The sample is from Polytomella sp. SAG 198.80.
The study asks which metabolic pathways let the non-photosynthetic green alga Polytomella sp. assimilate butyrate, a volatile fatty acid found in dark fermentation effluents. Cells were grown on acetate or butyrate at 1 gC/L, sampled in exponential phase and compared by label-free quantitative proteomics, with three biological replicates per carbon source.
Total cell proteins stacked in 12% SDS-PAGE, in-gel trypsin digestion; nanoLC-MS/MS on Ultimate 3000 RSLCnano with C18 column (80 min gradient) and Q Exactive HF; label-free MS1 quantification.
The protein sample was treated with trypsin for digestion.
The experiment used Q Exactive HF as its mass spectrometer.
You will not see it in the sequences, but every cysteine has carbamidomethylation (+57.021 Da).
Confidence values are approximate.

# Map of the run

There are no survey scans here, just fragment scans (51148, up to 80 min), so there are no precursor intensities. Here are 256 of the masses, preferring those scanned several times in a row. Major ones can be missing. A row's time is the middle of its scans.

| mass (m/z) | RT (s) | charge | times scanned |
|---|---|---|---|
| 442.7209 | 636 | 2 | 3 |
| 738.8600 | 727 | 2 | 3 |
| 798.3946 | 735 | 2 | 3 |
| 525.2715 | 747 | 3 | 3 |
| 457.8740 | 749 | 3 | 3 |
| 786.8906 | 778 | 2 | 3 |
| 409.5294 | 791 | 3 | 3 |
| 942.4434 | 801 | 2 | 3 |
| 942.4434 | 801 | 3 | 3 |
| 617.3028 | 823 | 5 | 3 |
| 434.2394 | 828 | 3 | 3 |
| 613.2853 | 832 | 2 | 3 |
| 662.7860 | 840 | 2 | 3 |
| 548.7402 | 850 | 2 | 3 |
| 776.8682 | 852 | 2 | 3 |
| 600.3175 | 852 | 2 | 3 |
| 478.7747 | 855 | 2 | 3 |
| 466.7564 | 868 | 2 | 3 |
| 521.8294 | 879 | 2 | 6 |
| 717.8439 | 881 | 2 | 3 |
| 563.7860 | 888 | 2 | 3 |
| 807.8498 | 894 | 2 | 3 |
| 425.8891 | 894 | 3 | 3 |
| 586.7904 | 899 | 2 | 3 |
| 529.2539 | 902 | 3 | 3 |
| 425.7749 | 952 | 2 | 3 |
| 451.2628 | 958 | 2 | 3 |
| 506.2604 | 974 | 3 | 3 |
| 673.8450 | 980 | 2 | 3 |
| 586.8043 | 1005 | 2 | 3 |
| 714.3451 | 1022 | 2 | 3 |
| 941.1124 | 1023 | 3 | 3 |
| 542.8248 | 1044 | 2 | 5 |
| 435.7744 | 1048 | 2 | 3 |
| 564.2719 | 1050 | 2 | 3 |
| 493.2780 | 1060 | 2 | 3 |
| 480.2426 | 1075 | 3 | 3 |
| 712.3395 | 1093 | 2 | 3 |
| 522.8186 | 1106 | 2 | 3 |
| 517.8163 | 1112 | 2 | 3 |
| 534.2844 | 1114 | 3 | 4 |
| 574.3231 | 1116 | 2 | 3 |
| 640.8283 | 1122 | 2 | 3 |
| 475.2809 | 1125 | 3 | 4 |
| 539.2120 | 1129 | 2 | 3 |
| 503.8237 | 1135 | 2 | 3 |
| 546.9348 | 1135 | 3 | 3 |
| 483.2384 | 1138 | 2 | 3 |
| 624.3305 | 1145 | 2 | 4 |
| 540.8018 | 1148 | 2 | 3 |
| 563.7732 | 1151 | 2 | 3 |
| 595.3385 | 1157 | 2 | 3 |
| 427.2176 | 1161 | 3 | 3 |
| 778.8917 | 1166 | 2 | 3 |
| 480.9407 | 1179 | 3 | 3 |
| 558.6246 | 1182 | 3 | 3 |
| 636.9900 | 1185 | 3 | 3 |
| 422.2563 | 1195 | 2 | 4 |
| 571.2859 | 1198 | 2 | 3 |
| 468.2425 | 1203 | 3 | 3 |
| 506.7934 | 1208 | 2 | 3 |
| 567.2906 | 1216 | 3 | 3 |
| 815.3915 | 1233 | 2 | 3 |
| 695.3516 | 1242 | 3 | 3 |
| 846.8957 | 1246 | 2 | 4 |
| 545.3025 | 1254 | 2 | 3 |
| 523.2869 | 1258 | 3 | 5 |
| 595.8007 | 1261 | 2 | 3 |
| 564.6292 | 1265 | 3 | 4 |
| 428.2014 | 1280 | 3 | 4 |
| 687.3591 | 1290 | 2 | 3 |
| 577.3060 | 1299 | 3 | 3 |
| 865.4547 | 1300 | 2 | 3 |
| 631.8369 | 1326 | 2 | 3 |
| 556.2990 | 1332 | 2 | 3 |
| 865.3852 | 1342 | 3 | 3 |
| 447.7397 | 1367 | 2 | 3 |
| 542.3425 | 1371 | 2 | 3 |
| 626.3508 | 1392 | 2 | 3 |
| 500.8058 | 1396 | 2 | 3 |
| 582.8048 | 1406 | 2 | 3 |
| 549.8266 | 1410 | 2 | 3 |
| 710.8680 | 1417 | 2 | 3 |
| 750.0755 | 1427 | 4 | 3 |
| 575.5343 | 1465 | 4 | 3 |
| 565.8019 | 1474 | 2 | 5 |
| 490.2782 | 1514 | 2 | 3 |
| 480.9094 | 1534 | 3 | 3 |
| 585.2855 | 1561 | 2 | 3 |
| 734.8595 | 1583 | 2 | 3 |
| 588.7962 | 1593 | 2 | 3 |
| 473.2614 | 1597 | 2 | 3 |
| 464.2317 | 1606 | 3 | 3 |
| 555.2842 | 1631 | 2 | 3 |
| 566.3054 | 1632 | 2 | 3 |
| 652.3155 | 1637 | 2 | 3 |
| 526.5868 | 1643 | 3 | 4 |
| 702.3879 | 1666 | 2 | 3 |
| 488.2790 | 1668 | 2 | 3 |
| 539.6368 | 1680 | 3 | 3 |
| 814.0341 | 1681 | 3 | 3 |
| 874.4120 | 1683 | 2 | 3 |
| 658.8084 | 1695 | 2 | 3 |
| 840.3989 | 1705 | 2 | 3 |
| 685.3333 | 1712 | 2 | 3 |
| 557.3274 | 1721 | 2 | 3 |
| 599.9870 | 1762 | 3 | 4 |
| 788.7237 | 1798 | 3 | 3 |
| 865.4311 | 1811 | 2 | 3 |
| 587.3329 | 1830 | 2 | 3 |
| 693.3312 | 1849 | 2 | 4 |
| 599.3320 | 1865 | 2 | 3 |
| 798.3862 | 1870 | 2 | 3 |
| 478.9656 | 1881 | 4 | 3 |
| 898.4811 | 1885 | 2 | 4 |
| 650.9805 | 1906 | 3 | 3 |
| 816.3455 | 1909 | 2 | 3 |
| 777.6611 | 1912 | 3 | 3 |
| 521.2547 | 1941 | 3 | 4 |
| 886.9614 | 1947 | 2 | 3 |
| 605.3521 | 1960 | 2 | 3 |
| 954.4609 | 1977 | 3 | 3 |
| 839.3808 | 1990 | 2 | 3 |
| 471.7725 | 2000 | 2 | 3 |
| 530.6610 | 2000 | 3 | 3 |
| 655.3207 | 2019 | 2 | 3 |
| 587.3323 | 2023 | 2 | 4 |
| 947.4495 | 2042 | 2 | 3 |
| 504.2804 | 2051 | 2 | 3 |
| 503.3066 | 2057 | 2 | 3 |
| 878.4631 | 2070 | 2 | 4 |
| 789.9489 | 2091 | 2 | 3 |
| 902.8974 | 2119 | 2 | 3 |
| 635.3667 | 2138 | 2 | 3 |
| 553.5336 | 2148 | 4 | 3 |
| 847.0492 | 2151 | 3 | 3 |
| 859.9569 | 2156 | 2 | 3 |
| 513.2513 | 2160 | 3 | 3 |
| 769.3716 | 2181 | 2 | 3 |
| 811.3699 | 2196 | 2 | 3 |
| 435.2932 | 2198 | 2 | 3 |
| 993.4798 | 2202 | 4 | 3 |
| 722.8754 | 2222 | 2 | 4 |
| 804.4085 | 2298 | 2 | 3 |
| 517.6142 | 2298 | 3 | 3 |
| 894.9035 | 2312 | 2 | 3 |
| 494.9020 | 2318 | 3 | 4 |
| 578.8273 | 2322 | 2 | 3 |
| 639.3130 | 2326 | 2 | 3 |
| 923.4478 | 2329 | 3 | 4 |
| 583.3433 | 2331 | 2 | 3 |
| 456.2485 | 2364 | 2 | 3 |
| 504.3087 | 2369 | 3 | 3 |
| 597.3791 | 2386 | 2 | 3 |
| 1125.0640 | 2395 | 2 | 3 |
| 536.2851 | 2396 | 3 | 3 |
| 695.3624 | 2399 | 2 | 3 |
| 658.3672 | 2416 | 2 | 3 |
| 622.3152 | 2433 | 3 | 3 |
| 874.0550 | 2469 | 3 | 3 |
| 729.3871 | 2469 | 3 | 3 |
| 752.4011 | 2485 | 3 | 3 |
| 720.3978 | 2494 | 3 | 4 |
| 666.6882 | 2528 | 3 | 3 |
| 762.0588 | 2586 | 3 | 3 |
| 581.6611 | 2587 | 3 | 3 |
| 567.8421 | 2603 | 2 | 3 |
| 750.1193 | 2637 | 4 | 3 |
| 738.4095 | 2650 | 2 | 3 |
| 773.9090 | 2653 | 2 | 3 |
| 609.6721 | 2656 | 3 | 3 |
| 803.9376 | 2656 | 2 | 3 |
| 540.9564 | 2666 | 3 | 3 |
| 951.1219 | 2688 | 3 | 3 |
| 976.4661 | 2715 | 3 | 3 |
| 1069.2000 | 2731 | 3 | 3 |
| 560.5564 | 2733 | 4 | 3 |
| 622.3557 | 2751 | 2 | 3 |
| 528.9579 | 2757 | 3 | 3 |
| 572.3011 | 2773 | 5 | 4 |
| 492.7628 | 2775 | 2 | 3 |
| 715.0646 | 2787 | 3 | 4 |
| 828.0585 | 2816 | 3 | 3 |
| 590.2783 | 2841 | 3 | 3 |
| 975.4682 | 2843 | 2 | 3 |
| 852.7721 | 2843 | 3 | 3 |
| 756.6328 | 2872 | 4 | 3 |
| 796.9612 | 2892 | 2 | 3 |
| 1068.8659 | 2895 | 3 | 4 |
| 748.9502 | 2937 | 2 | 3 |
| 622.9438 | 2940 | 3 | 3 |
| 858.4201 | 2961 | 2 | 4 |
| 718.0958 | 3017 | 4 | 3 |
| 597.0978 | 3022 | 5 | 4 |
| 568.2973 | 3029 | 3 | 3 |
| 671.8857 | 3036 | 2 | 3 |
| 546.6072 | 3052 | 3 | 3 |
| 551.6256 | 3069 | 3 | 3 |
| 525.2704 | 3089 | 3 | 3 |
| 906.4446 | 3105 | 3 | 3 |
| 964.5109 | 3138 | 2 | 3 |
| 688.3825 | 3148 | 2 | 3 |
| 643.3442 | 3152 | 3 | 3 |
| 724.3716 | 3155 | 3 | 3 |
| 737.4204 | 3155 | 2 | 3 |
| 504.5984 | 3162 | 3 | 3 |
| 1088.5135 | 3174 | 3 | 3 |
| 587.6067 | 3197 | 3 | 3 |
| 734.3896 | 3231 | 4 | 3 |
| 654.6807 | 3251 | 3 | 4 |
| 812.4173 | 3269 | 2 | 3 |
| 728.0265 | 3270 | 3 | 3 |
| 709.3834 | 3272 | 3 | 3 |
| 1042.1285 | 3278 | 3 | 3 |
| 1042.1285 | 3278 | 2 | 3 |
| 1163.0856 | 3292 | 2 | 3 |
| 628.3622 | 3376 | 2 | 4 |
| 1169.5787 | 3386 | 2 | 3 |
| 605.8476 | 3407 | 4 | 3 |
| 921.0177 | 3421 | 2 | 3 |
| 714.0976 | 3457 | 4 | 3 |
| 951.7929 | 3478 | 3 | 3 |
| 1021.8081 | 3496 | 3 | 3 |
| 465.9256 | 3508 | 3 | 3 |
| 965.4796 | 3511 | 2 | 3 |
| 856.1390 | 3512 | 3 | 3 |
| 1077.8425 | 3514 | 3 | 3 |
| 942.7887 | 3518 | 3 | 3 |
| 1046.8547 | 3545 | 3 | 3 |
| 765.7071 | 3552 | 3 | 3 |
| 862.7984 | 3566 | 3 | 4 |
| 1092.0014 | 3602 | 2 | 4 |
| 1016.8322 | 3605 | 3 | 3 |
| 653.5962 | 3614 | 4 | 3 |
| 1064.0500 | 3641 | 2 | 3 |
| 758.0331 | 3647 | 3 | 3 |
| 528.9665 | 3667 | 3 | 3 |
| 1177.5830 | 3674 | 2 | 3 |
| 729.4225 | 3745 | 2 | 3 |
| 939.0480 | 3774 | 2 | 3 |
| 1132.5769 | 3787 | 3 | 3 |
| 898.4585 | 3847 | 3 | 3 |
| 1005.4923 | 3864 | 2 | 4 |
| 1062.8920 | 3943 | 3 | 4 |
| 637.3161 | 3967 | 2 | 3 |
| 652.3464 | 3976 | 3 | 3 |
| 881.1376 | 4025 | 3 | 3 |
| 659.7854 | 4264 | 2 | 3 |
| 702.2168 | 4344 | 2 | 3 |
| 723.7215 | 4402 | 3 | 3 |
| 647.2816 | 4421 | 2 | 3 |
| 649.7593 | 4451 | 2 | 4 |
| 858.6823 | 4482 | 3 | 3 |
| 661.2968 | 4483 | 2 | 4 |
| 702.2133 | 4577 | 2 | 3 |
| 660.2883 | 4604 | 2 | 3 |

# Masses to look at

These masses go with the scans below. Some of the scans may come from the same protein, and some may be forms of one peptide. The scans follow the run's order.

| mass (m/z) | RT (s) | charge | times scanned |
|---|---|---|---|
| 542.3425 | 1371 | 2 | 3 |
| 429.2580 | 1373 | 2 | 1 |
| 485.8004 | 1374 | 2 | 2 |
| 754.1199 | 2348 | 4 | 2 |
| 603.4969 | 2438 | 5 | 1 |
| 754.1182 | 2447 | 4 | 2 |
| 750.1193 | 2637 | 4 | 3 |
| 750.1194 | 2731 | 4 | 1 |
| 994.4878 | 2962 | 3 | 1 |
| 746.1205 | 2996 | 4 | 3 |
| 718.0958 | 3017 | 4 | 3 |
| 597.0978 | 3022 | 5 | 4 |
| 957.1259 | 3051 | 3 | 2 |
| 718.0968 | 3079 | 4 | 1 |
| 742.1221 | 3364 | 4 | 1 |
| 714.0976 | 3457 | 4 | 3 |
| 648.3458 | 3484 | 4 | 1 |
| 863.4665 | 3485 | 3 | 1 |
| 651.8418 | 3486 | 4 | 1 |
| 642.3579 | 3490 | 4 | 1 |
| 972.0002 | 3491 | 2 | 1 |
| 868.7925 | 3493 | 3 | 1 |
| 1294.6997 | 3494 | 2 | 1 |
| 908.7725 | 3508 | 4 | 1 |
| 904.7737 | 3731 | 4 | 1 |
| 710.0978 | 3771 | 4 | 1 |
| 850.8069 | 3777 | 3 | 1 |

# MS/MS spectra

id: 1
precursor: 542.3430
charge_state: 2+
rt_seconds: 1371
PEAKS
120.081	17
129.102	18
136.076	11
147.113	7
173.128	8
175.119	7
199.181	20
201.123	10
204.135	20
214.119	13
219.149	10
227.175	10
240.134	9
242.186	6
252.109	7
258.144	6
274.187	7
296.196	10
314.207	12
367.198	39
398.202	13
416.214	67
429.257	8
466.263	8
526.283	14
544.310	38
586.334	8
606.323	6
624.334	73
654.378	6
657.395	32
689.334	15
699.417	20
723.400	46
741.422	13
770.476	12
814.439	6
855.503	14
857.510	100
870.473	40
Best hit: LLSLLKPDGK
Confidence: 99%
Source protein: Enoyl reductase (ER) domain-containing protein (PPAR00522_LOCUS15430, A0A7S0VAU5, Polytomella parva)
Matched peaks: 857.51 y8; 416.21 y4; 544.31 y5; 657.40 y6; 199.18 a2; 204.14 y2; 129.10 y1-H2O; 398.20 y4-H2O; 314.21 b3; 770.48 y7; 296.20 b3-H2O; 201.12 int(LS); 227.18 b2; 429.26 y8^2; 173.13 int(LS-CO); 147.11 y1; 242.19 int(LK)

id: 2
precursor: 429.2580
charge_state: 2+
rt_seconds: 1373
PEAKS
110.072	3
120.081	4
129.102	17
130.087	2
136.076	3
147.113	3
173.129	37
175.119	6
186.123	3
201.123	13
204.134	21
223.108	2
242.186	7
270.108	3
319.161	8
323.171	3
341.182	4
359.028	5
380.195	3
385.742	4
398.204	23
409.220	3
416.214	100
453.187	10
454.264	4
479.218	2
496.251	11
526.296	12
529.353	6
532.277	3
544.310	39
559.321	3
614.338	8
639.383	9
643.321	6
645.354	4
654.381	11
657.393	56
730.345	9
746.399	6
Against scan 1, the neutral mass is about 226.17 Da lighter. Shared peaks include that scan's y1, y2, y4, y5 and y6.
Best hit: SLLKPDGK
Confidence: 99%
Source protein: Enoyl reductase (ER) domain-containing protein (PPAR00522_LOCUS15430, A0A7S0VAU5, Polytomella parva)
Matched peaks: 416.21 y4; 657.39 y6; 544.31 y5; 173.13 a2; 398.20 y4-H2O; 204.13 y2; 129.10 y1-H2O; 201.12 b2; 526.30 y5-H2O; 654.38 b6; 639.38 y6-H2O; 319.16 y3; 242.19 int(LK); 454.26 int(LKPD); 341.18 int(KPD); 385.74 y7^2; 270.11 int(PDG); 186.12 y2-H2O; 147.11 y1; 130.09 y1-NH3

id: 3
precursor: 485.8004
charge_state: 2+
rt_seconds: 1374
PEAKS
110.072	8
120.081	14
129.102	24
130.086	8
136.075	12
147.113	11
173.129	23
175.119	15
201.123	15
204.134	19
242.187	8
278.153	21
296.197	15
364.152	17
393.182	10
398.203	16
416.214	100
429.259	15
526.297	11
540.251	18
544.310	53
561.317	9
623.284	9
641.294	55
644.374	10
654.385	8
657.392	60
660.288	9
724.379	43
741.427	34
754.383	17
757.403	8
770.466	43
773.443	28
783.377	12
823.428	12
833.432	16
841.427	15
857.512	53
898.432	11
Compared with scan 2, this peptide measures about 113.08 Da heavier. Shared peaks include that scan's y1, y2, y4, y5 and y6.
Best hit: LSLLKPDGK
Confidence: 99%
Source protein: Enoyl reductase (ER) domain-containing protein (PPAR00522_LOCUS15430, A0A7S0VAU5, Polytomella parva)
Matched peaks: 416.21 y4; 657.39 y6; 544.31 y5; 857.51 y8; 129.10 y1-H2O; 173.13 a2; 204.13 y2; 398.20 y4-H2O; 201.12 b2; 296.20 b3-H2O; 429.26 y8^2; 147.11 y1; 526.30 y5-H2O; 242.19 int(LK); 130.09 y1-NH3

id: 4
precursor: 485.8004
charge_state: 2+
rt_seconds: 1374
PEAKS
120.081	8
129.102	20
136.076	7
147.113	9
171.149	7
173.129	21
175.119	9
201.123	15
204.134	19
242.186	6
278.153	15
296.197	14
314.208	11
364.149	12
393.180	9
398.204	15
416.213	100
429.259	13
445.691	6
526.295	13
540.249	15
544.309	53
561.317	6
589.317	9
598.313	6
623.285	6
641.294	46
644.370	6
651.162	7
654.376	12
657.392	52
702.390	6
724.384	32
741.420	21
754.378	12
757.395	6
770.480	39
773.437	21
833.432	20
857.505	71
The same precursor as scan 3 and at about the same time. The peaks in common include that scan's b2, y1, y2, y4, y5, y6, y8 and y8^2.
Best hit: LSLLKPDGK
Confidence: 99%
Source protein: Enoyl reductase (ER) domain-containing protein (PPAR00522_LOCUS15430, A0A7S0VAU5, Polytomella parva)
Matched peaks: 416.21 y4; 857.51 y8; 544.31 y5; 657.39 y6; 770.48 y7; 173.13 a2; 129.10 y1-H2O; 204.13 y2; 201.12 b2; 398.20 y4-H2O; 296.20 b3-H2O; 526.30 y5-H2O; 429.26 y8^2; 314.21 b3; 147.11 y1; 242.19 int(LK)

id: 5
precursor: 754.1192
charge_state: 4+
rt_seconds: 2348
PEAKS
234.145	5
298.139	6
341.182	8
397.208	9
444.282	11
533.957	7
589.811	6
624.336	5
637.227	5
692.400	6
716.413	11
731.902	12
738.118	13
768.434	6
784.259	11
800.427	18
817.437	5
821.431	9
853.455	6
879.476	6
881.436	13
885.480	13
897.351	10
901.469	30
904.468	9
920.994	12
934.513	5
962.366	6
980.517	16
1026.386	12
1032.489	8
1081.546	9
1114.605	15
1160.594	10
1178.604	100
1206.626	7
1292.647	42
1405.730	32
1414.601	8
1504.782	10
Best hit: KDMM(+31.99)DMLEFAGLHGVKPM(+15.99)IETFPLSK
Confidence: 35%
Other contenders: KDM(+31.99)MDMLEFAGLHGVKPM(+15.99)IETFPLSK (30%); KDMMDM(+31.99)LEFAGLHGVKPM(+15.99)IETFPLSK (25%)
The site of the modification is ambiguous.
Source protein: Enoyl reductase (ER) domain-containing protein (PPAR00522_LOCUS15430, A0A7S0VAU5, Polytomella parva)
Matched peaks, taking the likeliest candidate: 1178.60 y10; 800.43 y14^2; 1114.61 y10-CH4SO; 738.12 precursor-CH4SO^4; 885.48 y16^2; 1026.39 b8; 731.90 y13^2; 920.99 y17^2; 444.28 y4; 784.26 b6; 1160.59 y10-H2O; 897.35 b7; 1081.55 y9; 821.43 y7; 1414.60 b12; 533.96 y14^3; 589.81 y10^2; 768.43 y14-CH4SO^2; 692.40 y6; 934.51 y8; 234.15 y2

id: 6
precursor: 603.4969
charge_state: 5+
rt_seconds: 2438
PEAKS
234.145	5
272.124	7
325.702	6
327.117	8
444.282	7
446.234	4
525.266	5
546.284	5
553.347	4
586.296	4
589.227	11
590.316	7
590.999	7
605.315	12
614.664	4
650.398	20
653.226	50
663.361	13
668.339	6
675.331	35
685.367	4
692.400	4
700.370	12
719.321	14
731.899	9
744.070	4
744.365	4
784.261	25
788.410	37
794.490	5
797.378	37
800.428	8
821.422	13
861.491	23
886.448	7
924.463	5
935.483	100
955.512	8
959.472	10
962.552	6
Best hit: KDM(+31.99)MDMLEFAGLHGVKPM(+15.99)IETFPLSK
Confidence: 20%
Other contenders: KDMM(+31.99)DMLEFAGLHGVKPM(+15.99)IETFPLSK (15%)
The site of the modification is ambiguous.
Source protein: Enoyl reductase (ER) domain-containing protein (PPAR00522_LOCUS15430, A0A7S0VAU5, Polytomella parva), if the peptide is right
Matched peaks, taking the likeliest candidate: 653.23 b5; 784.26 b6; 663.36 y18^3; 731.90 y13^2; 800.43 y14^2; 327.12 b5^2; 444.28 y4; 234.15 y2; 692.40 y6; 744.07 y20^3

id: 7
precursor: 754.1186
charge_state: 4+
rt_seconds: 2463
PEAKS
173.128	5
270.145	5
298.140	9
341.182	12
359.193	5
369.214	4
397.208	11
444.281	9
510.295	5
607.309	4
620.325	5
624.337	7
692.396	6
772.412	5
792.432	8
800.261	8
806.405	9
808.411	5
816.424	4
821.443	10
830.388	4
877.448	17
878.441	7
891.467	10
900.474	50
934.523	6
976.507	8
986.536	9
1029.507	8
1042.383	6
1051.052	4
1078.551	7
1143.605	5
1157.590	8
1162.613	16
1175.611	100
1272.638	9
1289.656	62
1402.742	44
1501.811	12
Best hit: KDM(+31.99)M(+15.99)DMLEFAGLHGVKPMIETFPLSK
Confidence: 15%
Other contenders: KDM(+31.99)MDM(+15.99)LEFAGLHGVKPMIETFPLSK (10%); KDMM(+31.99)DM(+15.99)LEFAGLHGVKPMIETFPLSK (10%)
The site of the modification is ambiguous.
Source protein: Enoyl reductase (ER) domain-containing protein (PPAR00522_LOCUS15430, A0A7S0VAU5, Polytomella parva), if the peptide is right
Matched peaks, taking the likeliest candidate: 1162.61 y10; 821.44 y7; 444.28 y4; 986.54 y18^2; 792.43 y14^2; 800.26 b6; 934.52 y8; 1042.38 b8; 692.40 y6; 1051.05 y19^2

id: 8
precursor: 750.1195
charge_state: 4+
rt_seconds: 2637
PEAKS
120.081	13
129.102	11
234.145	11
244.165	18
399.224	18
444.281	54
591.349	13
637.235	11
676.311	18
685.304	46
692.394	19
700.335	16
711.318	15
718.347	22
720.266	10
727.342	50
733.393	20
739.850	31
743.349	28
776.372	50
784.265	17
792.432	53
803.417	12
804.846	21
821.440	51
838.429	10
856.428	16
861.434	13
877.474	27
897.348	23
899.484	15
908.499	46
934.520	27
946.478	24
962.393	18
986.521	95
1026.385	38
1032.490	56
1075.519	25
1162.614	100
Best hit: KDM(+15.99)MDM(+15.99)LEFAGLHGVKPMIETFPLSK
Confidence: 45%
Other contenders: KDMM(+15.99)DM(+15.99)LEFAGLHGVKPMIETFPLSK (35%); KDM(+15.99)M(+15.99)DMLEFAGLHGVKPMIETFPLSK (15%)
The site of the modification is ambiguous.
Source protein: Enoyl reductase (ER) domain-containing protein (PPAR00522_LOCUS15430, A0A7S0VAU5, Polytomella parva)
Matched peaks, taking the likeliest candidate: 1162.61 y10; 444.28 y4; 792.43 y14^2; 821.44 y7; 1026.39 b8; 877.47 y16^2; 934.52 y8; 897.35 b7; 804.85 b14^2; 692.39 y6; 962.39 b8-CH4SO; 784.27 b6; 591.35 y5; 120.08 imm F; 803.42 y7-H2O; 129.10 y1-H2O; 637.24 b5; 234.15 y2; 720.27 b6-CH4SO

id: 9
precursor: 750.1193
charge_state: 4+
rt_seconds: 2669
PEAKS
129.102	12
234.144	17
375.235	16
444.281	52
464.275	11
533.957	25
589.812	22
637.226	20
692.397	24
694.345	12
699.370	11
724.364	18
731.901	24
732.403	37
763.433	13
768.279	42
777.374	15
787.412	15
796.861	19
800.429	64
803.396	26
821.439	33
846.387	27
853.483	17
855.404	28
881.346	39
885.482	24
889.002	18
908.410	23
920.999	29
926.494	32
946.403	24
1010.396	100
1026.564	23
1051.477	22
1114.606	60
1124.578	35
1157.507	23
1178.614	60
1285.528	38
Best hit: KDM(+15.99)MDMLEFAGLHGVKPM(+15.99)IETFPLSK
Confidence: 50%
Other contenders: KDMM(+15.99)DMLEFAGLHGVKPM(+15.99)IETFPLSK (45%)
The site of the modification is ambiguous.
Source protein: Enoyl reductase (ER) domain-containing protein (PPAR00522_LOCUS15430, A0A7S0VAU5, Polytomella parva)
Matched peaks, taking the likeliest candidate: 1010.40 b8; 800.43 y14^2; 1114.61 y10-CH4SO; 1178.61 y10; 444.28 y4; 768.28 b6; 881.35 b7; 1285.53 b11; 732.40 y13^2 13C; 821.44 y7; 921.00 y17^2; 846.39 b15^2; 533.96 y14^3; 885.48 y16^2; 946.40 b8-CH4SO; 692.40 y6; 731.90 y13^2; 589.81 y10^2; 637.23 b5; 796.86 b14^2; 889.00 y17-CH4SO^2; 234.14 y2; 853.48 y16-CH4SO^2; 129.10 y1-H2O

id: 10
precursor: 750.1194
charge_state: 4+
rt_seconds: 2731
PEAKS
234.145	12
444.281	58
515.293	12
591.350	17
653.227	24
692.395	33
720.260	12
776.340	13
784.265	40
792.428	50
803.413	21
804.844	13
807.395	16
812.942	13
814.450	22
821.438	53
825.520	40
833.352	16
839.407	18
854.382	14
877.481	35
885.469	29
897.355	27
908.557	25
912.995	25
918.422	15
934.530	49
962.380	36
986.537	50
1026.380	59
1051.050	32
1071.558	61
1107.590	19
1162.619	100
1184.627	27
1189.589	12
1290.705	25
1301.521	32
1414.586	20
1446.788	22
Best hit: KDM(+15.99)M(+15.99)DMLEFAGLHGVKPMIETFPLSK
Confidence: 85%
Other contenders: KDMM(+15.99)DM(+15.99)LEFAGLHGVKPMIETFPLSK (5%); KDM(+15.99)MDM(+15.99)LEFAGLHGVKPMIETFPLSK (5%)
The site of the modification is ambiguous.
Source protein: Enoyl reductase (ER) domain-containing protein (PPAR00522_LOCUS15430, A0A7S0VAU5, Polytomella parva)
Matched peaks, taking the likeliest candidate: 1162.62 y10; 1026.38 b8; 444.28 y4; 821.44 y7; 986.54 y18^2; 792.43 y14^2; 934.53 y8; 784.27 b6; 877.48 y16^2; 692.40 y6; 1051.05 y19^2; 1301.52 b11; 897.36 b7; 913.00 y17^2; 1290.71 y11; 653.23 b5; 1446.79 y13; 1414.59 b12; 1107.59 y20^2; 591.35 y5; 833.35 b7-CH4SO; 918.42 b16^2; 854.38 b15^2; 776.34 b13^2; 804.84 b14^2; 234.15 y2

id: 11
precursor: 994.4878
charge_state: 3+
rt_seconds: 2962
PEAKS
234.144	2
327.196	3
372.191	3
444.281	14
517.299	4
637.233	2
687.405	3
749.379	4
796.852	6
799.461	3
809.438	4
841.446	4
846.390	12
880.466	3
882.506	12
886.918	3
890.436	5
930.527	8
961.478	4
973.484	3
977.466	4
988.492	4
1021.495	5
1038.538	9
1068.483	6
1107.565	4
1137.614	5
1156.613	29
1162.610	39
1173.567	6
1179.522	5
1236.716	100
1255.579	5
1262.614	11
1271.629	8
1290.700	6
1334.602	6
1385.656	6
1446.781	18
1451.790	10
Best hit: KDMM(+15.99)DMLEFAGLHGVKPMIETFPLSK
Confidence: 45%
Other contenders: KDM(+15.99)MDMLEFAGLHGVKPMIETFPLSK (40%)
The site of the modification is ambiguous.
Source protein: Enoyl reductase (ER) domain-containing protein (PPAR00522_LOCUS15430, A0A7S0VAU5, Polytomella parva)
Matched peaks, taking the likeliest candidate: 1162.61 y10; 1446.78 y13; 444.28 y4; 846.39 b15^2; 1290.70 y11; 796.85 b14^2; 1334.60 b12-CH4SO; 988.49 precursor-H2O^3; 234.14 y2; 637.23 b5

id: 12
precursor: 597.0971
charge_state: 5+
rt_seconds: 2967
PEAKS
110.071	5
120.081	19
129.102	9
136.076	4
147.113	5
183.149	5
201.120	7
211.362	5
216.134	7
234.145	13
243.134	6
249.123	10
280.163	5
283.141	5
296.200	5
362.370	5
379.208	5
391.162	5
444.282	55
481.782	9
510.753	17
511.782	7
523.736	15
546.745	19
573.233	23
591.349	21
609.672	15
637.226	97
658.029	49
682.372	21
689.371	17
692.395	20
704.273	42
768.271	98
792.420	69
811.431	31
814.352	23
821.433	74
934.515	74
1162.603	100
Compared with scan 10, the neutral mass is about 16.00 Da lighter. Recurring here: scan 10's y2, y4, y5, y6, y7, y8, y10 and y14^2. Moved by the same mass: that scan's b5 to 637.23, b6 to 768.27.
Best hit: KDM(+15.99)MDMLEFAGLHGVKPMIETFPLSK
Confidence: 80%
Other contenders: KDMM(+15.99)DMLEFAGLHGVKPMIETFPLSK (15%)
The site of the modification is ambiguous.
Source protein: Enoyl reductase (ER) domain-containing protein (PPAR00522_LOCUS15430, A0A7S0VAU5, Polytomella parva)
Matched peaks, taking the likeliest candidate: 1162.60 y10; 768.27 b6; 637.23 b5; 934.52 y8; 821.43 y7; 792.42 y14^2; 444.28 y4; 658.03 y18^3; 704.27 b6-CH4SO; 573.23 b5-CH4SO; 591.35 y5; 692.40 y6; 120.08 imm F; 234.15 y2; 249.12 int(TF); 129.10 y1-H2O; 216.13 a2; 243.13 int(LE); 391.16 b3; 379.21 int(AGLH); 147.11 y1; 110.07 imm H

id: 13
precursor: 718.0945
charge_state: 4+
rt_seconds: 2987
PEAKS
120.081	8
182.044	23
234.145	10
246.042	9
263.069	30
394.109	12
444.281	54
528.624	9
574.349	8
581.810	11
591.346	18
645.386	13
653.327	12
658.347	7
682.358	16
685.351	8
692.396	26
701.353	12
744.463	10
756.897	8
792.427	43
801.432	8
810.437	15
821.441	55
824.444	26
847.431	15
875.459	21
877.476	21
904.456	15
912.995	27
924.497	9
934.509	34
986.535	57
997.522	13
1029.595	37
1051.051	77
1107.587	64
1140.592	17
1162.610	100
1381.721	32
Relative to scan 10, the neutral mass is about 128.10 Da lighter. The peaks in common include that scan's y8, y10, y14^2, y16^2, y17^2, y18^2, y19^2 and y20^2.
Best hit: DM(+15.99)MDM(+15.99)LEFAGLHGVKPMIETFPLSK
Confidence: 80%
Other contenders: DM(+15.99)M(+15.99)DMLEFAGLHGVKPMIETFPLSK (15%)
The site of the modification is ambiguous.
Source protein: Enoyl reductase (ER) domain-containing protein (PPAR00522_LOCUS15430, A0A7S0VAU5, Polytomella parva)
Matched peaks, taking the likeliest candidate: 1162.61 y10; 1051.05 y19^2; 1107.59 y20^2; 986.54 y18^2; 821.44 y7; 444.28 y4; 792.43 y14^2; 934.51 y8; 263.07 b2; 913.00 y17^2; 692.40 y6; 877.48 y16^2; 591.35 y5; 394.11 b3; 581.81 y10^2; 234.15 y2; 528.62 y14^3; 120.08 imm F

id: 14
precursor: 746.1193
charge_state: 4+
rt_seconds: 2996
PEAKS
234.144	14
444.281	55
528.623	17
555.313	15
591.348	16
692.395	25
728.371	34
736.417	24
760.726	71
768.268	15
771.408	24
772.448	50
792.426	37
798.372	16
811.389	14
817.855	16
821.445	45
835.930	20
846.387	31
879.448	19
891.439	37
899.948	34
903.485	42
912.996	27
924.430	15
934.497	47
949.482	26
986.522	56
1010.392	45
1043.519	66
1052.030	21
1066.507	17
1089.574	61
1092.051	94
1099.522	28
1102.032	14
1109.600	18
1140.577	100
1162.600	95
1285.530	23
Best hit: KDMM(+15.99)DMLEFAGLHGVKPMIETFPLSK
Confidence: 30%
Other contenders: KDMMDM(+15.99)LEFAGLHGVKPMIETFPLSK (30%); KDM(+15.99)MDMLEFAGLHGVKPMIETFPLSK (25%)
The site of the modification is ambiguous.
Source protein: Enoyl reductase (ER) domain-containing protein (PPAR00522_LOCUS15430, A0A7S0VAU5, Polytomella parva)
Matched peaks, taking the likeliest candidate: 1162.60 y10; 986.52 y18^2; 444.28 y4; 821.45 y7; 1010.39 b8; 792.43 y14^2; 846.39 b15^2; 913.00 y17^2; 692.40 y6; 1285.53 b11; 528.62 y14^3; 591.35 y5; 768.27 b6; 234.14 y2

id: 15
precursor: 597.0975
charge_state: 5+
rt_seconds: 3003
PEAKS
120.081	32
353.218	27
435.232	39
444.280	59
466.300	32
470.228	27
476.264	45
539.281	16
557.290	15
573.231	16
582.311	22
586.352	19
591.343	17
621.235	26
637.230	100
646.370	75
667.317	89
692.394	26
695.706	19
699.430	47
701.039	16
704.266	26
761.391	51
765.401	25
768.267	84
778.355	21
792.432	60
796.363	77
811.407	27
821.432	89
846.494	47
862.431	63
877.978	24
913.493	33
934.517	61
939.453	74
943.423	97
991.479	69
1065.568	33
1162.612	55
Best hit: KDM(+15.99)MDMLEFAGLHGVKPMIETFPLSK
Confidence: 40%
Other contenders: KDMM(+15.99)DMLEFAGLHGVKPMIETFPLSK (30%); KDMMDM(+15.99)LEFAGLHGVKPMIETFPLSK (15%)
The site of the modification is ambiguous.
Source protein: Enoyl reductase (ER) domain-containing protein (PPAR00522_LOCUS15430, A0A7S0VAU5, Polytomella parva)
Matched peaks, taking the likeliest candidate: 637.23 b5; 821.43 y7; 768.27 b6; 934.52 y8; 792.43 y14^2; 444.28 y4; 1162.61 y10; 1065.57 y9; 120.08 imm F; 704.27 b6-CH4SO; 692.39 y6; 591.34 y5; 701.04 y19^3; 573.23 b5-CH4SO

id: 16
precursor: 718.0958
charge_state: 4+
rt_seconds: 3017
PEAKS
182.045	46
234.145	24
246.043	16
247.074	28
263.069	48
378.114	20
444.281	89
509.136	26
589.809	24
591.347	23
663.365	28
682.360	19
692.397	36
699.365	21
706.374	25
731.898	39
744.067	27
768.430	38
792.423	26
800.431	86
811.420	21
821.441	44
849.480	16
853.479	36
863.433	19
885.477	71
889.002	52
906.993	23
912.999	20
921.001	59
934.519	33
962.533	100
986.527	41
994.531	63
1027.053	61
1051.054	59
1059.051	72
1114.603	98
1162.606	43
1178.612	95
Compared with scan 10, the neutral mass is about 128.09 Da lighter. The peaks in common include that scan's y2, y4, y5, y6, y7 and y8.
Best hit: DM(+15.99)MDMLEFAGLHGVKPM(+15.99)IETFPLSK
Confidence: 90%
Other contenders: DMM(+15.99)DMLEFAGLHGVKPM(+15.99)IETFPLSK (5%)
The site of the modification is ambiguous.
Source protein: Enoyl reductase (ER) domain-containing protein (PPAR00522_LOCUS15430, A0A7S0VAU5, Polytomella parva)
Matched peaks, taking the likeliest candidate: 962.53 y18-CH4SO^2; 1178.61 y10; 444.28 y4; 800.43 y14^2; 1059.05 y19^2; 885.48 y16^2; 994.53 y18^2; 1027.05 y19-CH4SO^2; 921.00 y17^2; 889.00 y17-CH4SO^2; 263.07 b2; 821.44 y7; 731.90 y13^2; 768.43 y14-CH4SO^2; 692.40 y6; 853.48 y16-CH4SO^2; 934.52 y8; 663.37 y18^3; 247.07 int(MD); 744.07 y20^3; 509.14 b4; 706.37 y19^3; 234.15 y2; 589.81 y10^2; 591.35 y5; 378.11 int(MDM)

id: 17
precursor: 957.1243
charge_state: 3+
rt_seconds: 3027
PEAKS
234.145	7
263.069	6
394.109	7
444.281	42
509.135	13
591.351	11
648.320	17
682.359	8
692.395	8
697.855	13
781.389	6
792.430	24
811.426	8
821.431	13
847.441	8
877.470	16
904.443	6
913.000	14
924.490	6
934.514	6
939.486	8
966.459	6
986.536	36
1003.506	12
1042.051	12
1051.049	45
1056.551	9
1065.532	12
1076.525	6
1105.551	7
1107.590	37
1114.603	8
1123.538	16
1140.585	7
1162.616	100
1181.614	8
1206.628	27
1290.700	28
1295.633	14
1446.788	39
The same neutral mass as scan 16, in a different charge state and at about the same time. A modification may sit on another residue here, which would move the fragments between the two sites. Shared peaks include that scan's b2, b4, y2, y4, y5, y6, y7 and y8.
Best hit: DM(+15.99)MDM(+15.99)LEFAGLHGVKPMIETFPLSK
Confidence: 80%
Other contenders: DMM(+15.99)DM(+15.99)LEFAGLHGVKPMIETFPLSK (20%)
The site of the modification is ambiguous.
Source protein: Enoyl reductase (ER) domain-containing protein (PPAR00522_LOCUS15430, A0A7S0VAU5, Polytomella parva)
Matched peaks, taking the likeliest candidate: 1162.62 y10; 1051.05 y19^2; 444.28 y4; 1446.79 y13; 1107.59 y20^2; 986.54 y18^2; 1290.70 y11; 792.43 y14^2; 877.47 y16^2; 1295.63 y23-NH3^2; 913.00 y17^2; 509.14 b4; 821.43 y7; 1042.05 y19-H2O^2; 591.35 y5; 692.40 y6; 394.11 b3; 234.15 y2; 263.07 b2; 934.51 y8

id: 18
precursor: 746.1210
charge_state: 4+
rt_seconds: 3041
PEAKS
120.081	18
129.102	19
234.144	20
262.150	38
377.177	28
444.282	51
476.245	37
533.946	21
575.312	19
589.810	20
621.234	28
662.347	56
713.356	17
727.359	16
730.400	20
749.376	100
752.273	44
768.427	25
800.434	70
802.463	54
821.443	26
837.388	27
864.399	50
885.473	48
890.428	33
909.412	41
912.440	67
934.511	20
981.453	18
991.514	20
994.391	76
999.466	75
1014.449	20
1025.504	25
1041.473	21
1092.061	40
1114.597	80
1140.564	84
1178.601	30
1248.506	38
Relative to scan 10, this peptide measures about 15.99 Da lighter. The peaks in common include that scan's y2, y4, y7 and y8.
Best hit: KDMMDMLEFAGLHGVKPM(+15.99)IETFPLSK
Confidence: 90%
Source protein: Enoyl reductase (ER) domain-containing protein (PPAR00522_LOCUS15430, A0A7S0VAU5, Polytomella parva)
Matched peaks: 994.39 b8; 800.43 y14^2; 444.28 y4; 885.47 y16^2; 752.27 b6; 1178.60 y10; 621.23 b5; 821.44 y7; 768.43 y14-CH4SO^2; 533.95 y14^3; 934.51 y8; 589.81 y10^2; 234.14 y2; 129.10 y1-H2O; 120.08 imm F

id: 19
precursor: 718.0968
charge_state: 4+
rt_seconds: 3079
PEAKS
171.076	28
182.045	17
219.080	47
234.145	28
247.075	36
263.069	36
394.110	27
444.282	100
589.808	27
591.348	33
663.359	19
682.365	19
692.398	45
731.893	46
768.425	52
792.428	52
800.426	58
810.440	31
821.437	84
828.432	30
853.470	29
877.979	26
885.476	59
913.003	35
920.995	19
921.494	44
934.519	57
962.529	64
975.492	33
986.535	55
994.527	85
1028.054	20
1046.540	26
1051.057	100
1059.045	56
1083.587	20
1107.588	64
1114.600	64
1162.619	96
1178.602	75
Best hit: DMM(+15.99)DMLEFAGLHGVKPM(+15.99)IETFPLSK
Confidence: 45%
Other contenders: DM(+15.99)MDMLEFAGLHGVKPM(+15.99)IETFPLSK (35%); DMMDM(+15.99)LEFAGLHGVKPM(+15.99)IETFPLSK (15%)
The site of the modification is ambiguous.
Source protein: Enoyl reductase (ER) domain-containing protein (PPAR00522_LOCUS15430, A0A7S0VAU5, Polytomella parva)
Matched peaks, taking the likeliest candidate: 444.28 y4; 994.53 y18^2; 821.44 y7; 1178.60 y10; 962.53 y18-CH4SO^2; 885.48 y16^2; 800.43 y14^2; 934.52 y8; 1059.05 y19^2; 768.43 y14-CH4SO^2; 219.08 a2; 731.89 y13^2; 692.40 y6; 263.07 int(M(+15.99)D); 247.08 b2; 591.35 y5; 234.15 y2; 589.81 y10^2; 394.11 b3; 663.36 y18^3; 921.00 y17^2

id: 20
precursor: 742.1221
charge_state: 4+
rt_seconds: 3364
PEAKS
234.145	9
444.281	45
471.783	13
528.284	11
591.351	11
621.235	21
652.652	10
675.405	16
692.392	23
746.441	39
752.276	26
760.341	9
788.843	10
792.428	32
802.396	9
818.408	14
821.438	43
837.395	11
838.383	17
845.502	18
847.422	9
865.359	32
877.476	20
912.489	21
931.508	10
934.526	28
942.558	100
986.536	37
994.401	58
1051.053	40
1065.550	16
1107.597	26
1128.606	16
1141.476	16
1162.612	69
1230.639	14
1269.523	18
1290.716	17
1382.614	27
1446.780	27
Compared with scan 18, this peptide measures about 16.00 Da lighter. The peaks in common include that scan's b5, b6, b8, y2, y4, y7 and y8. Shifted by that mass, divided by the ion's charge: that scan's y10 to 1162.61, y14^2 to 792.43, y16^2 to 877.48.
Best hit: KDMMDMLEFAGLHGVKPMIETFPLSK
Confidence: 99%
Source protein: Enoyl reductase (ER) domain-containing protein (PPAR00522_LOCUS15430, A0A7S0VAU5, Polytomella parva)
Matched peaks: 1162.61 y10; 994.40 b8; 444.28 y4; 821.44 y7; 1051.05 y19^2; 986.54 y18^2; 865.36 b7; 792.43 y14^2; 934.53 y8; 1382.61 b12; 1446.78 y13; 752.28 b6; 1107.60 y20^2; 692.39 y6; 621.24 b5; 877.48 y16^2; 1269.52 b11; 1290.72 y11; 838.38 b15^2; 1141.48 b9; 1065.55 y9; 1230.64 y22^2; 591.35 y5; 788.84 b14^2; 760.34 b13^2; 234.15 y2

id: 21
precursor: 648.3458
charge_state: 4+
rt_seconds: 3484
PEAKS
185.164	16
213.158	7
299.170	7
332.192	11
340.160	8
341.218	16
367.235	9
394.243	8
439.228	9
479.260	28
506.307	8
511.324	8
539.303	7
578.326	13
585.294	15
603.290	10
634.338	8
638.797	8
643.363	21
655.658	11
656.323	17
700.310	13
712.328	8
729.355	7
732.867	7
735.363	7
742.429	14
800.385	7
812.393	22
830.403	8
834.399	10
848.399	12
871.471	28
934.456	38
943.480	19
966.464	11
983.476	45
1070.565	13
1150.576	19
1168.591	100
Best hit: LVQIGIPGGGAVM(+15.99)NVPLQDLVFGQK plus an aluminium ion in place of three protons (+23.958 Da), site not determined
Confidence: 30%
Other contenders: LVQIGIP(+15.99)GGGAVMNVPLQDLVFGQK + an aluminium ion in place of three protons (+23.958 Da) (site open) (5%)
The site of the modification is ambiguous.
Source protein: Enoyl reductase (ER) domain-containing protein (PPAR00522_LOCUS15430, A0A7S0VAU5, Polytomella parva), if the peptide is right
Matched peaks, taking the likeliest candidate: 1168.59 y10; 479.26 y4; 812.39 y7-H2O; 1150.58 y10-H2O; 341.22 b3; 185.16 a2; 578.33 y5; 332.19 y3; 439.23 int(PGGGAV); 830.40 y7; 511.32 b5; 634.34 y11^2; 340.16 int(PGGGA); 213.16 b2; 299.17 int(QIG)

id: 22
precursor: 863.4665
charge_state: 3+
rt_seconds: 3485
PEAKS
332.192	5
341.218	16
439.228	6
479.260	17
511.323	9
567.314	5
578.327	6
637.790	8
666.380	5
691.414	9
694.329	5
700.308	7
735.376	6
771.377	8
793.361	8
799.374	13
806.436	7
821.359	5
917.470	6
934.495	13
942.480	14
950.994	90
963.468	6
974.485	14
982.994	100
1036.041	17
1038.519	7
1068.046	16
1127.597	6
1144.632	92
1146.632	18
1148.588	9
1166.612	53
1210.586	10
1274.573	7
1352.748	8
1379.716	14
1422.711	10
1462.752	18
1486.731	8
Best hit: none found

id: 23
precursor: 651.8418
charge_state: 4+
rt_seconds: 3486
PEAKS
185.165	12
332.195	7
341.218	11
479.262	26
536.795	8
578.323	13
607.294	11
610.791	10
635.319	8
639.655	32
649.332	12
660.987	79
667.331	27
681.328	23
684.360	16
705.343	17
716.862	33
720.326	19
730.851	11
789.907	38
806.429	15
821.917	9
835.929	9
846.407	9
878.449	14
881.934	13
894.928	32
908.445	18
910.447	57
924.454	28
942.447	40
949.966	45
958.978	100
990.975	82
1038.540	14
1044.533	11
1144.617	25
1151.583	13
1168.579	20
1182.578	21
Best hit: LVQIGIPGGGAVM(+15.99)NVPLQDLVFGQK, carrying a calcium ion in place of two protons (+37.947 Da) at an undetermined site
Confidence: 35%
Source protein: Enoyl reductase (ER) domain-containing protein (PPAR00522_LOCUS15430, A0A7S0VAU5, Polytomella parva), if the peptide is right
Matched peaks: 958.98 y19-CH4SO^2; 990.98 y19^2; 910.45 y18-CH4SO^2; 942.45 y18^2; 479.26 y4; 1182.58 y10; 578.32 y5; 185.17 a2; 341.22 b3; 332.20 y3

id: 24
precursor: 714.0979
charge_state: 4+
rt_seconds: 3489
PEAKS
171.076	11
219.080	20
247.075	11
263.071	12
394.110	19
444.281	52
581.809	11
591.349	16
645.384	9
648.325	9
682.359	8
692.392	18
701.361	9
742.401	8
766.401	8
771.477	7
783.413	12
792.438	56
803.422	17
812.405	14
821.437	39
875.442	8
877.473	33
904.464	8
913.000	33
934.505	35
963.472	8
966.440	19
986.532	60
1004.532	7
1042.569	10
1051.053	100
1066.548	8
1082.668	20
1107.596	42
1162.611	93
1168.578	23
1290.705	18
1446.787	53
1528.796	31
Best hit: DMM(+15.99)DMLEFAGLHGVKPMIETFPLSK
Confidence: 45%
Other contenders: DM(+15.99)MDMLEFAGLHGVKPMIETFPLSK (45%); DMMDM(+15.99)LEFAGLHGVKPMIETFPLSK (5%)
The site of the modification is ambiguous.
Source protein: Enoyl reductase (ER) domain-containing protein (PPAR00522_LOCUS15430, A0A7S0VAU5, Polytomella parva)
Matched peaks, taking the likeliest candidate: 1051.05 y19^2; 1162.61 y10; 986.53 y18^2; 792.44 y14^2; 1446.79 y13; 444.28 y4; 1107.60 y20^2; 821.44 y7; 934.51 y8; 877.47 y16^2; 913.00 y17^2; 219.08 a2; 394.11 b3; 1290.71 y11; 692.39 y6; 803.42 y7-H2O; 591.35 y5; 783.41 y14-H2O^2; 581.81 y10^2; 247.08 b2

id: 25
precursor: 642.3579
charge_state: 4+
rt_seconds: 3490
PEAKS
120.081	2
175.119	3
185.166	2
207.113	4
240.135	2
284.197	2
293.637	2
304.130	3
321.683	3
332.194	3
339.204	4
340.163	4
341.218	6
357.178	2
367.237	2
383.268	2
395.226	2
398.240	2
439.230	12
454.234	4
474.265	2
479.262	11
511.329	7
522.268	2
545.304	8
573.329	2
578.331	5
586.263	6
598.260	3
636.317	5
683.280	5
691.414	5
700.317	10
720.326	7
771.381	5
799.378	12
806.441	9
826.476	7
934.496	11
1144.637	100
Best hit: LVQIGIPGGGAVM(+15.99)NVPLQDLVFGQK
Confidence: 90%
Source protein: Enoyl reductase (ER) domain-containing protein (PPAR00522_LOCUS15430, A0A7S0VAU5, Polytomella parva)
Matched peaks: 1144.64 y10; 439.23 int(PGGGAV); 479.26 y4; 934.50 y8; 806.44 y7; 511.33 b5; 341.22 b3; 691.41 y6; 578.33 y5; 454.23 int(PLQD); 340.16 int(PGGGA); 339.20 int(PLQ); 332.19 y3; 398.24 int(VQIG); 120.08 imm F; 357.18 int(LQD); 185.17 a2; 284.20 int(IGI); 240.14 y4^2

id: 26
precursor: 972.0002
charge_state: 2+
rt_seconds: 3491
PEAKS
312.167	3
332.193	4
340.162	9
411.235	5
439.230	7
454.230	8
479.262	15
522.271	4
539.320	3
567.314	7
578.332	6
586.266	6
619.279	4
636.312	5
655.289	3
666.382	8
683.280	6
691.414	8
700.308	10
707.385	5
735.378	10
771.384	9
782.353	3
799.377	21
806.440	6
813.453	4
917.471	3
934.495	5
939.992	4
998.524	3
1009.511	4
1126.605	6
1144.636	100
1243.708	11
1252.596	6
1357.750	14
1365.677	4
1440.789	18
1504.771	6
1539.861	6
Against scan 25, this peptide measures about 623.42 Da lighter. Recurring here: scan 25's y3, y4, y5, y6, y7, y8 and y10.
Best hit: PGGGAVM(+15.99)NVPLQDLVFGQK
Confidence: 99%
Source protein: Enoyl reductase (ER) domain-containing protein (PPAR00522_LOCUS15430, A0A7S0VAU5, Polytomella parva)
Matched peaks: 1144.64 y10; 799.38 b9; 1440.79 y13-CH4SO; 479.26 y4; 1357.75 y12; 1243.71 y11; 735.38 b9-CH4SO; 700.31 b8; 771.38 a9; 340.16 b5; 666.38 int(PLQDLV); 454.23 int(PLQD); 691.41 y6; 439.23 b6; 567.31 int(PLQDL); 1252.60 b13; 683.28 b8-NH3; 578.33 y5; 806.44 y7; 586.27 b7; 1539.86 y14-CH4SO; 1504.77 y13; 411.24 a6; 934.50 y8; 636.31 b8-CH4SO; 332.19 y3; 522.27 b7-CH4SO; 1009.51 b11; 1365.68 b14; 782.35 b9-NH3; 312.17 a5; 917.47 y8-NH3

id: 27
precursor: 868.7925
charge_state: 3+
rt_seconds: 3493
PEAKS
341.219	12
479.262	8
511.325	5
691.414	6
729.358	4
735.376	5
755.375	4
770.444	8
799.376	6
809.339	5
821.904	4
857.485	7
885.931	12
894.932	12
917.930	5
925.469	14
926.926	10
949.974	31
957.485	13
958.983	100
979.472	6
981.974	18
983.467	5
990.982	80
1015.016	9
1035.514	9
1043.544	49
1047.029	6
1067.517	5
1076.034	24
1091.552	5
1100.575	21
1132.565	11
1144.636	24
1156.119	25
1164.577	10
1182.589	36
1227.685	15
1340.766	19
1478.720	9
Best hit: LVQIGIPGGGAVM(+15.99)NVPLQDLVFGQK with a potassium ion in place of a proton (+37.956 Da) (unlocalised)
Confidence: 35%
Source protein: Enoyl reductase (ER) domain-containing protein (PPAR00522_LOCUS15430, A0A7S0VAU5, Polytomella parva), if the peptide is right
Matched peaks: 958.98 y19-CH4SO^2; 990.98 y19^2; 1182.59 y10; 1076.03 y21^2; 1100.58 y22-CH4SO^2; 981.97 y19-H2O^2; 341.22 b3; 1132.57 y22^2; 1164.58 y10-H2O; 479.26 y4; 691.41 y6; 1067.52 y9-H2O; 511.33 b5

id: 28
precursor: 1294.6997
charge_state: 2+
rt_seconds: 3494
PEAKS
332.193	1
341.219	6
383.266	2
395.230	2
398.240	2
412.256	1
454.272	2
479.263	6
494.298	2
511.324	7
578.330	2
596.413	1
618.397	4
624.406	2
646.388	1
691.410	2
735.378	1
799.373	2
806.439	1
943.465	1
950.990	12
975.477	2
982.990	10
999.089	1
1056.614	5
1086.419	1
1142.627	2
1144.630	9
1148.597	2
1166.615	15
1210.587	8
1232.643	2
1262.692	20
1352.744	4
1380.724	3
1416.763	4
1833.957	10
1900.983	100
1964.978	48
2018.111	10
Best hit: LVQIGIPGGGAVM(+15.99)NVPLQDLVFGQK plus a sodium ion in place of a proton (+21.982 Da), site not determined
Confidence: 35%
Source protein: Enoyl reductase (ER) domain-containing protein (PPAR00522_LOCUS15430, A0A7S0VAU5, Polytomella parva), if the peptide is right
Matched peaks: 1900.98 y19-CH4SO; 1964.98 y19; 1262.69 precursor-CH4SO^2; 1166.62 y10; 950.99 y19-CH4SO^2; 982.99 y19^2; 511.32 b5; 341.22 b3; 479.26 y4; 691.41 y6; 398.24 int(VQIG); 1148.60 y10-H2O; 578.33 y5; 494.30 b5-NH3; 624.41 b6; 332.19 y3; 596.41 a6; 412.26 int(QIGI)

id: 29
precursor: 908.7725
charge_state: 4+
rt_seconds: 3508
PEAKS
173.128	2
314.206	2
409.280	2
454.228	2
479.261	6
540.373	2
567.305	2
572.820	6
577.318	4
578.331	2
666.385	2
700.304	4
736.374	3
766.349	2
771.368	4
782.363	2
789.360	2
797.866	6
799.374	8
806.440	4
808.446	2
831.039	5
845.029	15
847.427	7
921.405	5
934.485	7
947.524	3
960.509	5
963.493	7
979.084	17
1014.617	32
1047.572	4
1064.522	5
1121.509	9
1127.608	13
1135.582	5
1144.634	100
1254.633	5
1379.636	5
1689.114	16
Best hit: LLSLLKPDGKLVQIGIPGGGAVM(+15.99)NVPLQDLVFGQK selected as M+1
Confidence: 85%
Source protein: Enoyl reductase (ER) domain-containing protein (PPAR00522_LOCUS15430, A0A7S0VAU5, Polytomella parva)
Matched peaks: 1144.63 y10; 1014.62 b21^2; 979.08 b20^2; 845.03 b16^2; 1127.61 y10-NH3; 934.49 y8; 963.49 y19-NH3^2; 479.26 y4; 572.82 y10^2; 806.44 y7; 1047.57 y9; 454.23 int(PLQD); 540.37 b5; 409.28 b4-H2O; 314.21 b3; 578.33 y5

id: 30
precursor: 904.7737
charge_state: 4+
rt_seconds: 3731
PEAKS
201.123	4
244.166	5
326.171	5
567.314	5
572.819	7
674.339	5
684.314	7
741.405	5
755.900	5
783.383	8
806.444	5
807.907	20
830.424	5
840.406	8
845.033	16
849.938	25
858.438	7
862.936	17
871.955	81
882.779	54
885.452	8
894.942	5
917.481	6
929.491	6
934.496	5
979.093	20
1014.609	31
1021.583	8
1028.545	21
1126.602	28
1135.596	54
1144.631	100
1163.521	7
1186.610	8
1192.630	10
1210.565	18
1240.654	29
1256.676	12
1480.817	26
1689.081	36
Best hit: LLSLLKPDGKLVQIGIPGGGAVMNVPLQDLVFGQK selected as M+1
Confidence: 55%
Source protein: Enoyl reductase (ER) domain-containing protein (PPAR00522_LOCUS15430, A0A7S0VAU5, Polytomella parva), if the peptide is right
Matched peaks: 1144.63 y10; 1014.61 b21^2; 849.94 y16-NH3^2; 979.09 b20^2; 845.03 b16^2; 572.82 y10^2; 567.31 int(PLQDL); 934.50 y8; 806.44 y7

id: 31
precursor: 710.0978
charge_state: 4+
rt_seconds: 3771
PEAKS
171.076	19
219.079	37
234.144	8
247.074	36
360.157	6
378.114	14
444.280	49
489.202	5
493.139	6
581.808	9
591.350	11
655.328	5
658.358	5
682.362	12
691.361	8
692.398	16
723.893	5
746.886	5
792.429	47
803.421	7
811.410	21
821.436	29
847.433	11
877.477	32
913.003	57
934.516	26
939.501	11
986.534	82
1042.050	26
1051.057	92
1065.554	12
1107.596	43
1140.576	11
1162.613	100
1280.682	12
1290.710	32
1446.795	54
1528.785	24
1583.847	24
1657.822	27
Against scan 16, this peptide measures about 31.99 Da lighter. The peaks in common include that scan's y2, y4, y5, y6, y7 and y8.
Best hit: DMMDMLEFAGLHGVKPMIETFPLSK
Confidence: 99%
Source protein: Enoyl reductase (ER) domain-containing protein (PPAR00522_LOCUS15430, A0A7S0VAU5, Polytomella parva)
Matched peaks: 1162.61 y10; 1051.06 y19^2; 986.53 y18^2; 913.00 y17^2; 1446.80 y13; 444.28 y4; 792.43 y14^2; 1107.60 y20^2; 219.08 a2; 247.07 b2; 877.48 y16^2; 1290.71 y11; 821.44 y7; 1042.05 y19-H2O^2; 934.52 y8; 1583.85 y14; 692.40 y6; 378.11 b3; 1065.55 y9; 591.35 y5; 581.81 y10^2; 234.14 y2; 803.42 y7-H2O; 493.14 b4; 360.16 int(DML); 723.89 y13^2; 489.20 int(DMLE)

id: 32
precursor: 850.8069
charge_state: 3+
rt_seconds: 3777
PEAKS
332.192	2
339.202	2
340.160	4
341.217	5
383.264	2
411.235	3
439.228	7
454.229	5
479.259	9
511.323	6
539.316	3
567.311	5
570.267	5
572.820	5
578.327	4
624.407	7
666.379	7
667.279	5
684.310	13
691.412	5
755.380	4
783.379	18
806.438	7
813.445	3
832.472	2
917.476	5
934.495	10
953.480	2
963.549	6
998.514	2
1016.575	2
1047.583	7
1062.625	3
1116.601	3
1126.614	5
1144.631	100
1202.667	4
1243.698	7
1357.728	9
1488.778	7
Against scan 25, the neutral mass is about 16.00 Da lighter. Recurring here: that scan's b5, y3, y4, y5, y6, y7, y8 and y10.
Best hit: LVQIGIPGGGAVMNVPLQDLVFGQK
Confidence: 99%
Source protein: Enoyl reductase (ER) domain-containing protein (PPAR00522_LOCUS15430, A0A7S0VAU5, Polytomella parva)
Matched peaks: 1144.63 y10; 934.50 y8; 479.26 y4; 1357.73 y12; 806.44 y7; 1047.58 y9; 1488.78 y13; 439.23 int(PGGGAV); 666.38 int(PLQDLV); 624.41 b6; 1243.70 y11; 511.32 b5; 963.55 b11; 691.41 y6; 1126.61 y10-H2O; 917.48 y8-NH3; 572.82 y10^2; 454.23 int(PLQD); 567.31 int(PLQDL); 341.22 b3; 578.33 y5; 340.16 int(PGGGA); 1062.63 b12; 339.20 int(PLQ); 332.19 y3

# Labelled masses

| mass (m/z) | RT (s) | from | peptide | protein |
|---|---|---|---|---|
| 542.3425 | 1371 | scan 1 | LLSLLKPDGK | Enoyl reductase (ER) domain-containing protein (A0A7S0VAU5) |
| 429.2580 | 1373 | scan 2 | SLLKPDGK | Enoyl reductase (ER) domain-containing protein (A0A7S0VAU5) |
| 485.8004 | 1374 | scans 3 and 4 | LSLLKPDGK | Enoyl reductase (ER) domain-containing protein (A0A7S0VAU5) |
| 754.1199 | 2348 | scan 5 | KDMM(+31.99)DMLEFAGLHGVKPM(+15.99)IETFPLSK (site uncertain) | Enoyl reductase (ER) domain-containing protein (A0A7S0VAU5) |
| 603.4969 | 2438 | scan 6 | KDM(+31.99)MDMLEFAGLHGVKPM(+15.99)IETFPLSK (only a guess) | Enoyl reductase (ER) domain-containing protein (A0A7S0VAU5), if the peptide is right |
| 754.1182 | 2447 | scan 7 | KDM(+31.99)M(+15.99)DMLEFAGLHGVKPMIETFPLSK (only a guess) | Enoyl reductase (ER) domain-containing protein (A0A7S0VAU5), if the peptide is right |
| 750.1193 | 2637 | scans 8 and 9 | KDM(+15.99)MDMLEFAGLHGVKPM(+15.99)IETFPLSK (site uncertain) | Enoyl reductase (ER) domain-containing protein (A0A7S0VAU5) |
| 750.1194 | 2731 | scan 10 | KDM(+15.99)M(+15.99)DMLEFAGLHGVKPMIETFPLSK (site uncertain) | Enoyl reductase (ER) domain-containing protein (A0A7S0VAU5) |
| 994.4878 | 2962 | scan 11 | KDMM(+15.99)DMLEFAGLHGVKPMIETFPLSK (site uncertain) | Enoyl reductase (ER) domain-containing protein (A0A7S0VAU5) |
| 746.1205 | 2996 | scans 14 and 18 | KDMMDMLEFAGLHGVKPM(+15.99)IETFPLSK | Enoyl reductase (ER) domain-containing protein (A0A7S0VAU5) |
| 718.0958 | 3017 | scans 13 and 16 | DM(+15.99)MDMLEFAGLHGVKPM(+15.99)IETFPLSK (site uncertain) | Enoyl reductase (ER) domain-containing protein (A0A7S0VAU5) |
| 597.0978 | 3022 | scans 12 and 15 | KDM(+15.99)MDMLEFAGLHGVKPMIETFPLSK (site uncertain) | Enoyl reductase (ER) domain-containing protein (A0A7S0VAU5) |
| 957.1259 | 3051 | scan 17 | DM(+15.99)MDM(+15.99)LEFAGLHGVKPMIETFPLSK (site uncertain) | Enoyl reductase (ER) domain-containing protein (A0A7S0VAU5) |
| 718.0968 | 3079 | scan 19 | DMM(+15.99)DMLEFAGLHGVKPM(+15.99)IETFPLSK (site uncertain) | Enoyl reductase (ER) domain-containing protein (A0A7S0VAU5) |
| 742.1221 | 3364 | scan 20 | KDMMDMLEFAGLHGVKPMIETFPLSK | Enoyl reductase (ER) domain-containing protein (A0A7S0VAU5) |
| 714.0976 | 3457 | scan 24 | DMM(+15.99)DMLEFAGLHGVKPMIETFPLSK (site uncertain) | Enoyl reductase (ER) domain-containing protein (A0A7S0VAU5) |
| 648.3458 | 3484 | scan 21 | LVQIGIPGGGAVM(+15.99)NVPLQDLVFGQK + an aluminium ion in place of three protons (+23.958 Da) (site open) (only a guess) | Enoyl reductase (ER) domain-containing protein (A0A7S0VAU5), if the peptide is right |
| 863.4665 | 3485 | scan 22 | unknown | - |
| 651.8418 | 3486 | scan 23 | LVQIGIPGGGAVM(+15.99)NVPLQDLVFGQK with a calcium ion in place of two protons (+37.947 Da) (unlocalised) (only a guess) | Enoyl reductase (ER) domain-containing protein (A0A7S0VAU5), if the peptide is right |
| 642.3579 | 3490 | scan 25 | LVQIGIPGGGAVM(+15.99)NVPLQDLVFGQK | Enoyl reductase (ER) domain-containing protein (A0A7S0VAU5) |
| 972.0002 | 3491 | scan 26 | PGGGAVM(+15.99)NVPLQDLVFGQK | Enoyl reductase (ER) domain-containing protein (A0A7S0VAU5) |
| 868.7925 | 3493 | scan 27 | LVQIGIPGGGAVM(+15.99)NVPLQDLVFGQK with a potassium ion in place of a proton (+37.956 Da) (unlocalised) (only a guess) | Enoyl reductase (ER) domain-containing protein (A0A7S0VAU5), if the peptide is right |
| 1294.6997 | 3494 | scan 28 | LVQIGIPGGGAVM(+15.99)NVPLQDLVFGQK + a sodium ion in place of a proton (+21.982 Da) (site open) (only a guess) | Enoyl reductase (ER) domain-containing protein (A0A7S0VAU5), if the peptide is right |
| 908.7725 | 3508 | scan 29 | LLSLLKPDGKLVQIGIPGGGAVM(+15.99)NVPLQDLVFGQK selected as M+1 | Enoyl reductase (ER) domain-containing protein (A0A7S0VAU5) |
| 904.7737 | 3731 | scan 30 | LLSLLKPDGKLVQIGIPGGGAVMNVPLQDLVFGQK selected as M+1 (uncertain) | Enoyl reductase (ER) domain-containing protein (A0A7S0VAU5), if the peptide is right |
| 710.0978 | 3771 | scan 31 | DMMDMLEFAGLHGVKPMIETFPLSK | Enoyl reductase (ER) domain-containing protein (A0A7S0VAU5) |
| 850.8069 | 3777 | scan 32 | LVQIGIPGGGAVMNVPLQDLVFGQK | Enoyl reductase (ER) domain-containing protein (A0A7S0VAU5) |

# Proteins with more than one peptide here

- Scans 1, 2, 3, 4, 5, 8, 9, 10, 11, 12, 13, 14, 15, 16, 17, 18, 19, 20, 24, 25, 26, 29, 31 and 32: 8 peptides of Enoyl reductase (ER) domain-containing protein (PPAR00522_LOCUS15430, A0A7S0VAU5, Polytomella parva). These scans cover residues 329-363 and 374-399 of its 425 residues. Scans 6, 7, 21, 23, 27, 28 and 30 may belong here too.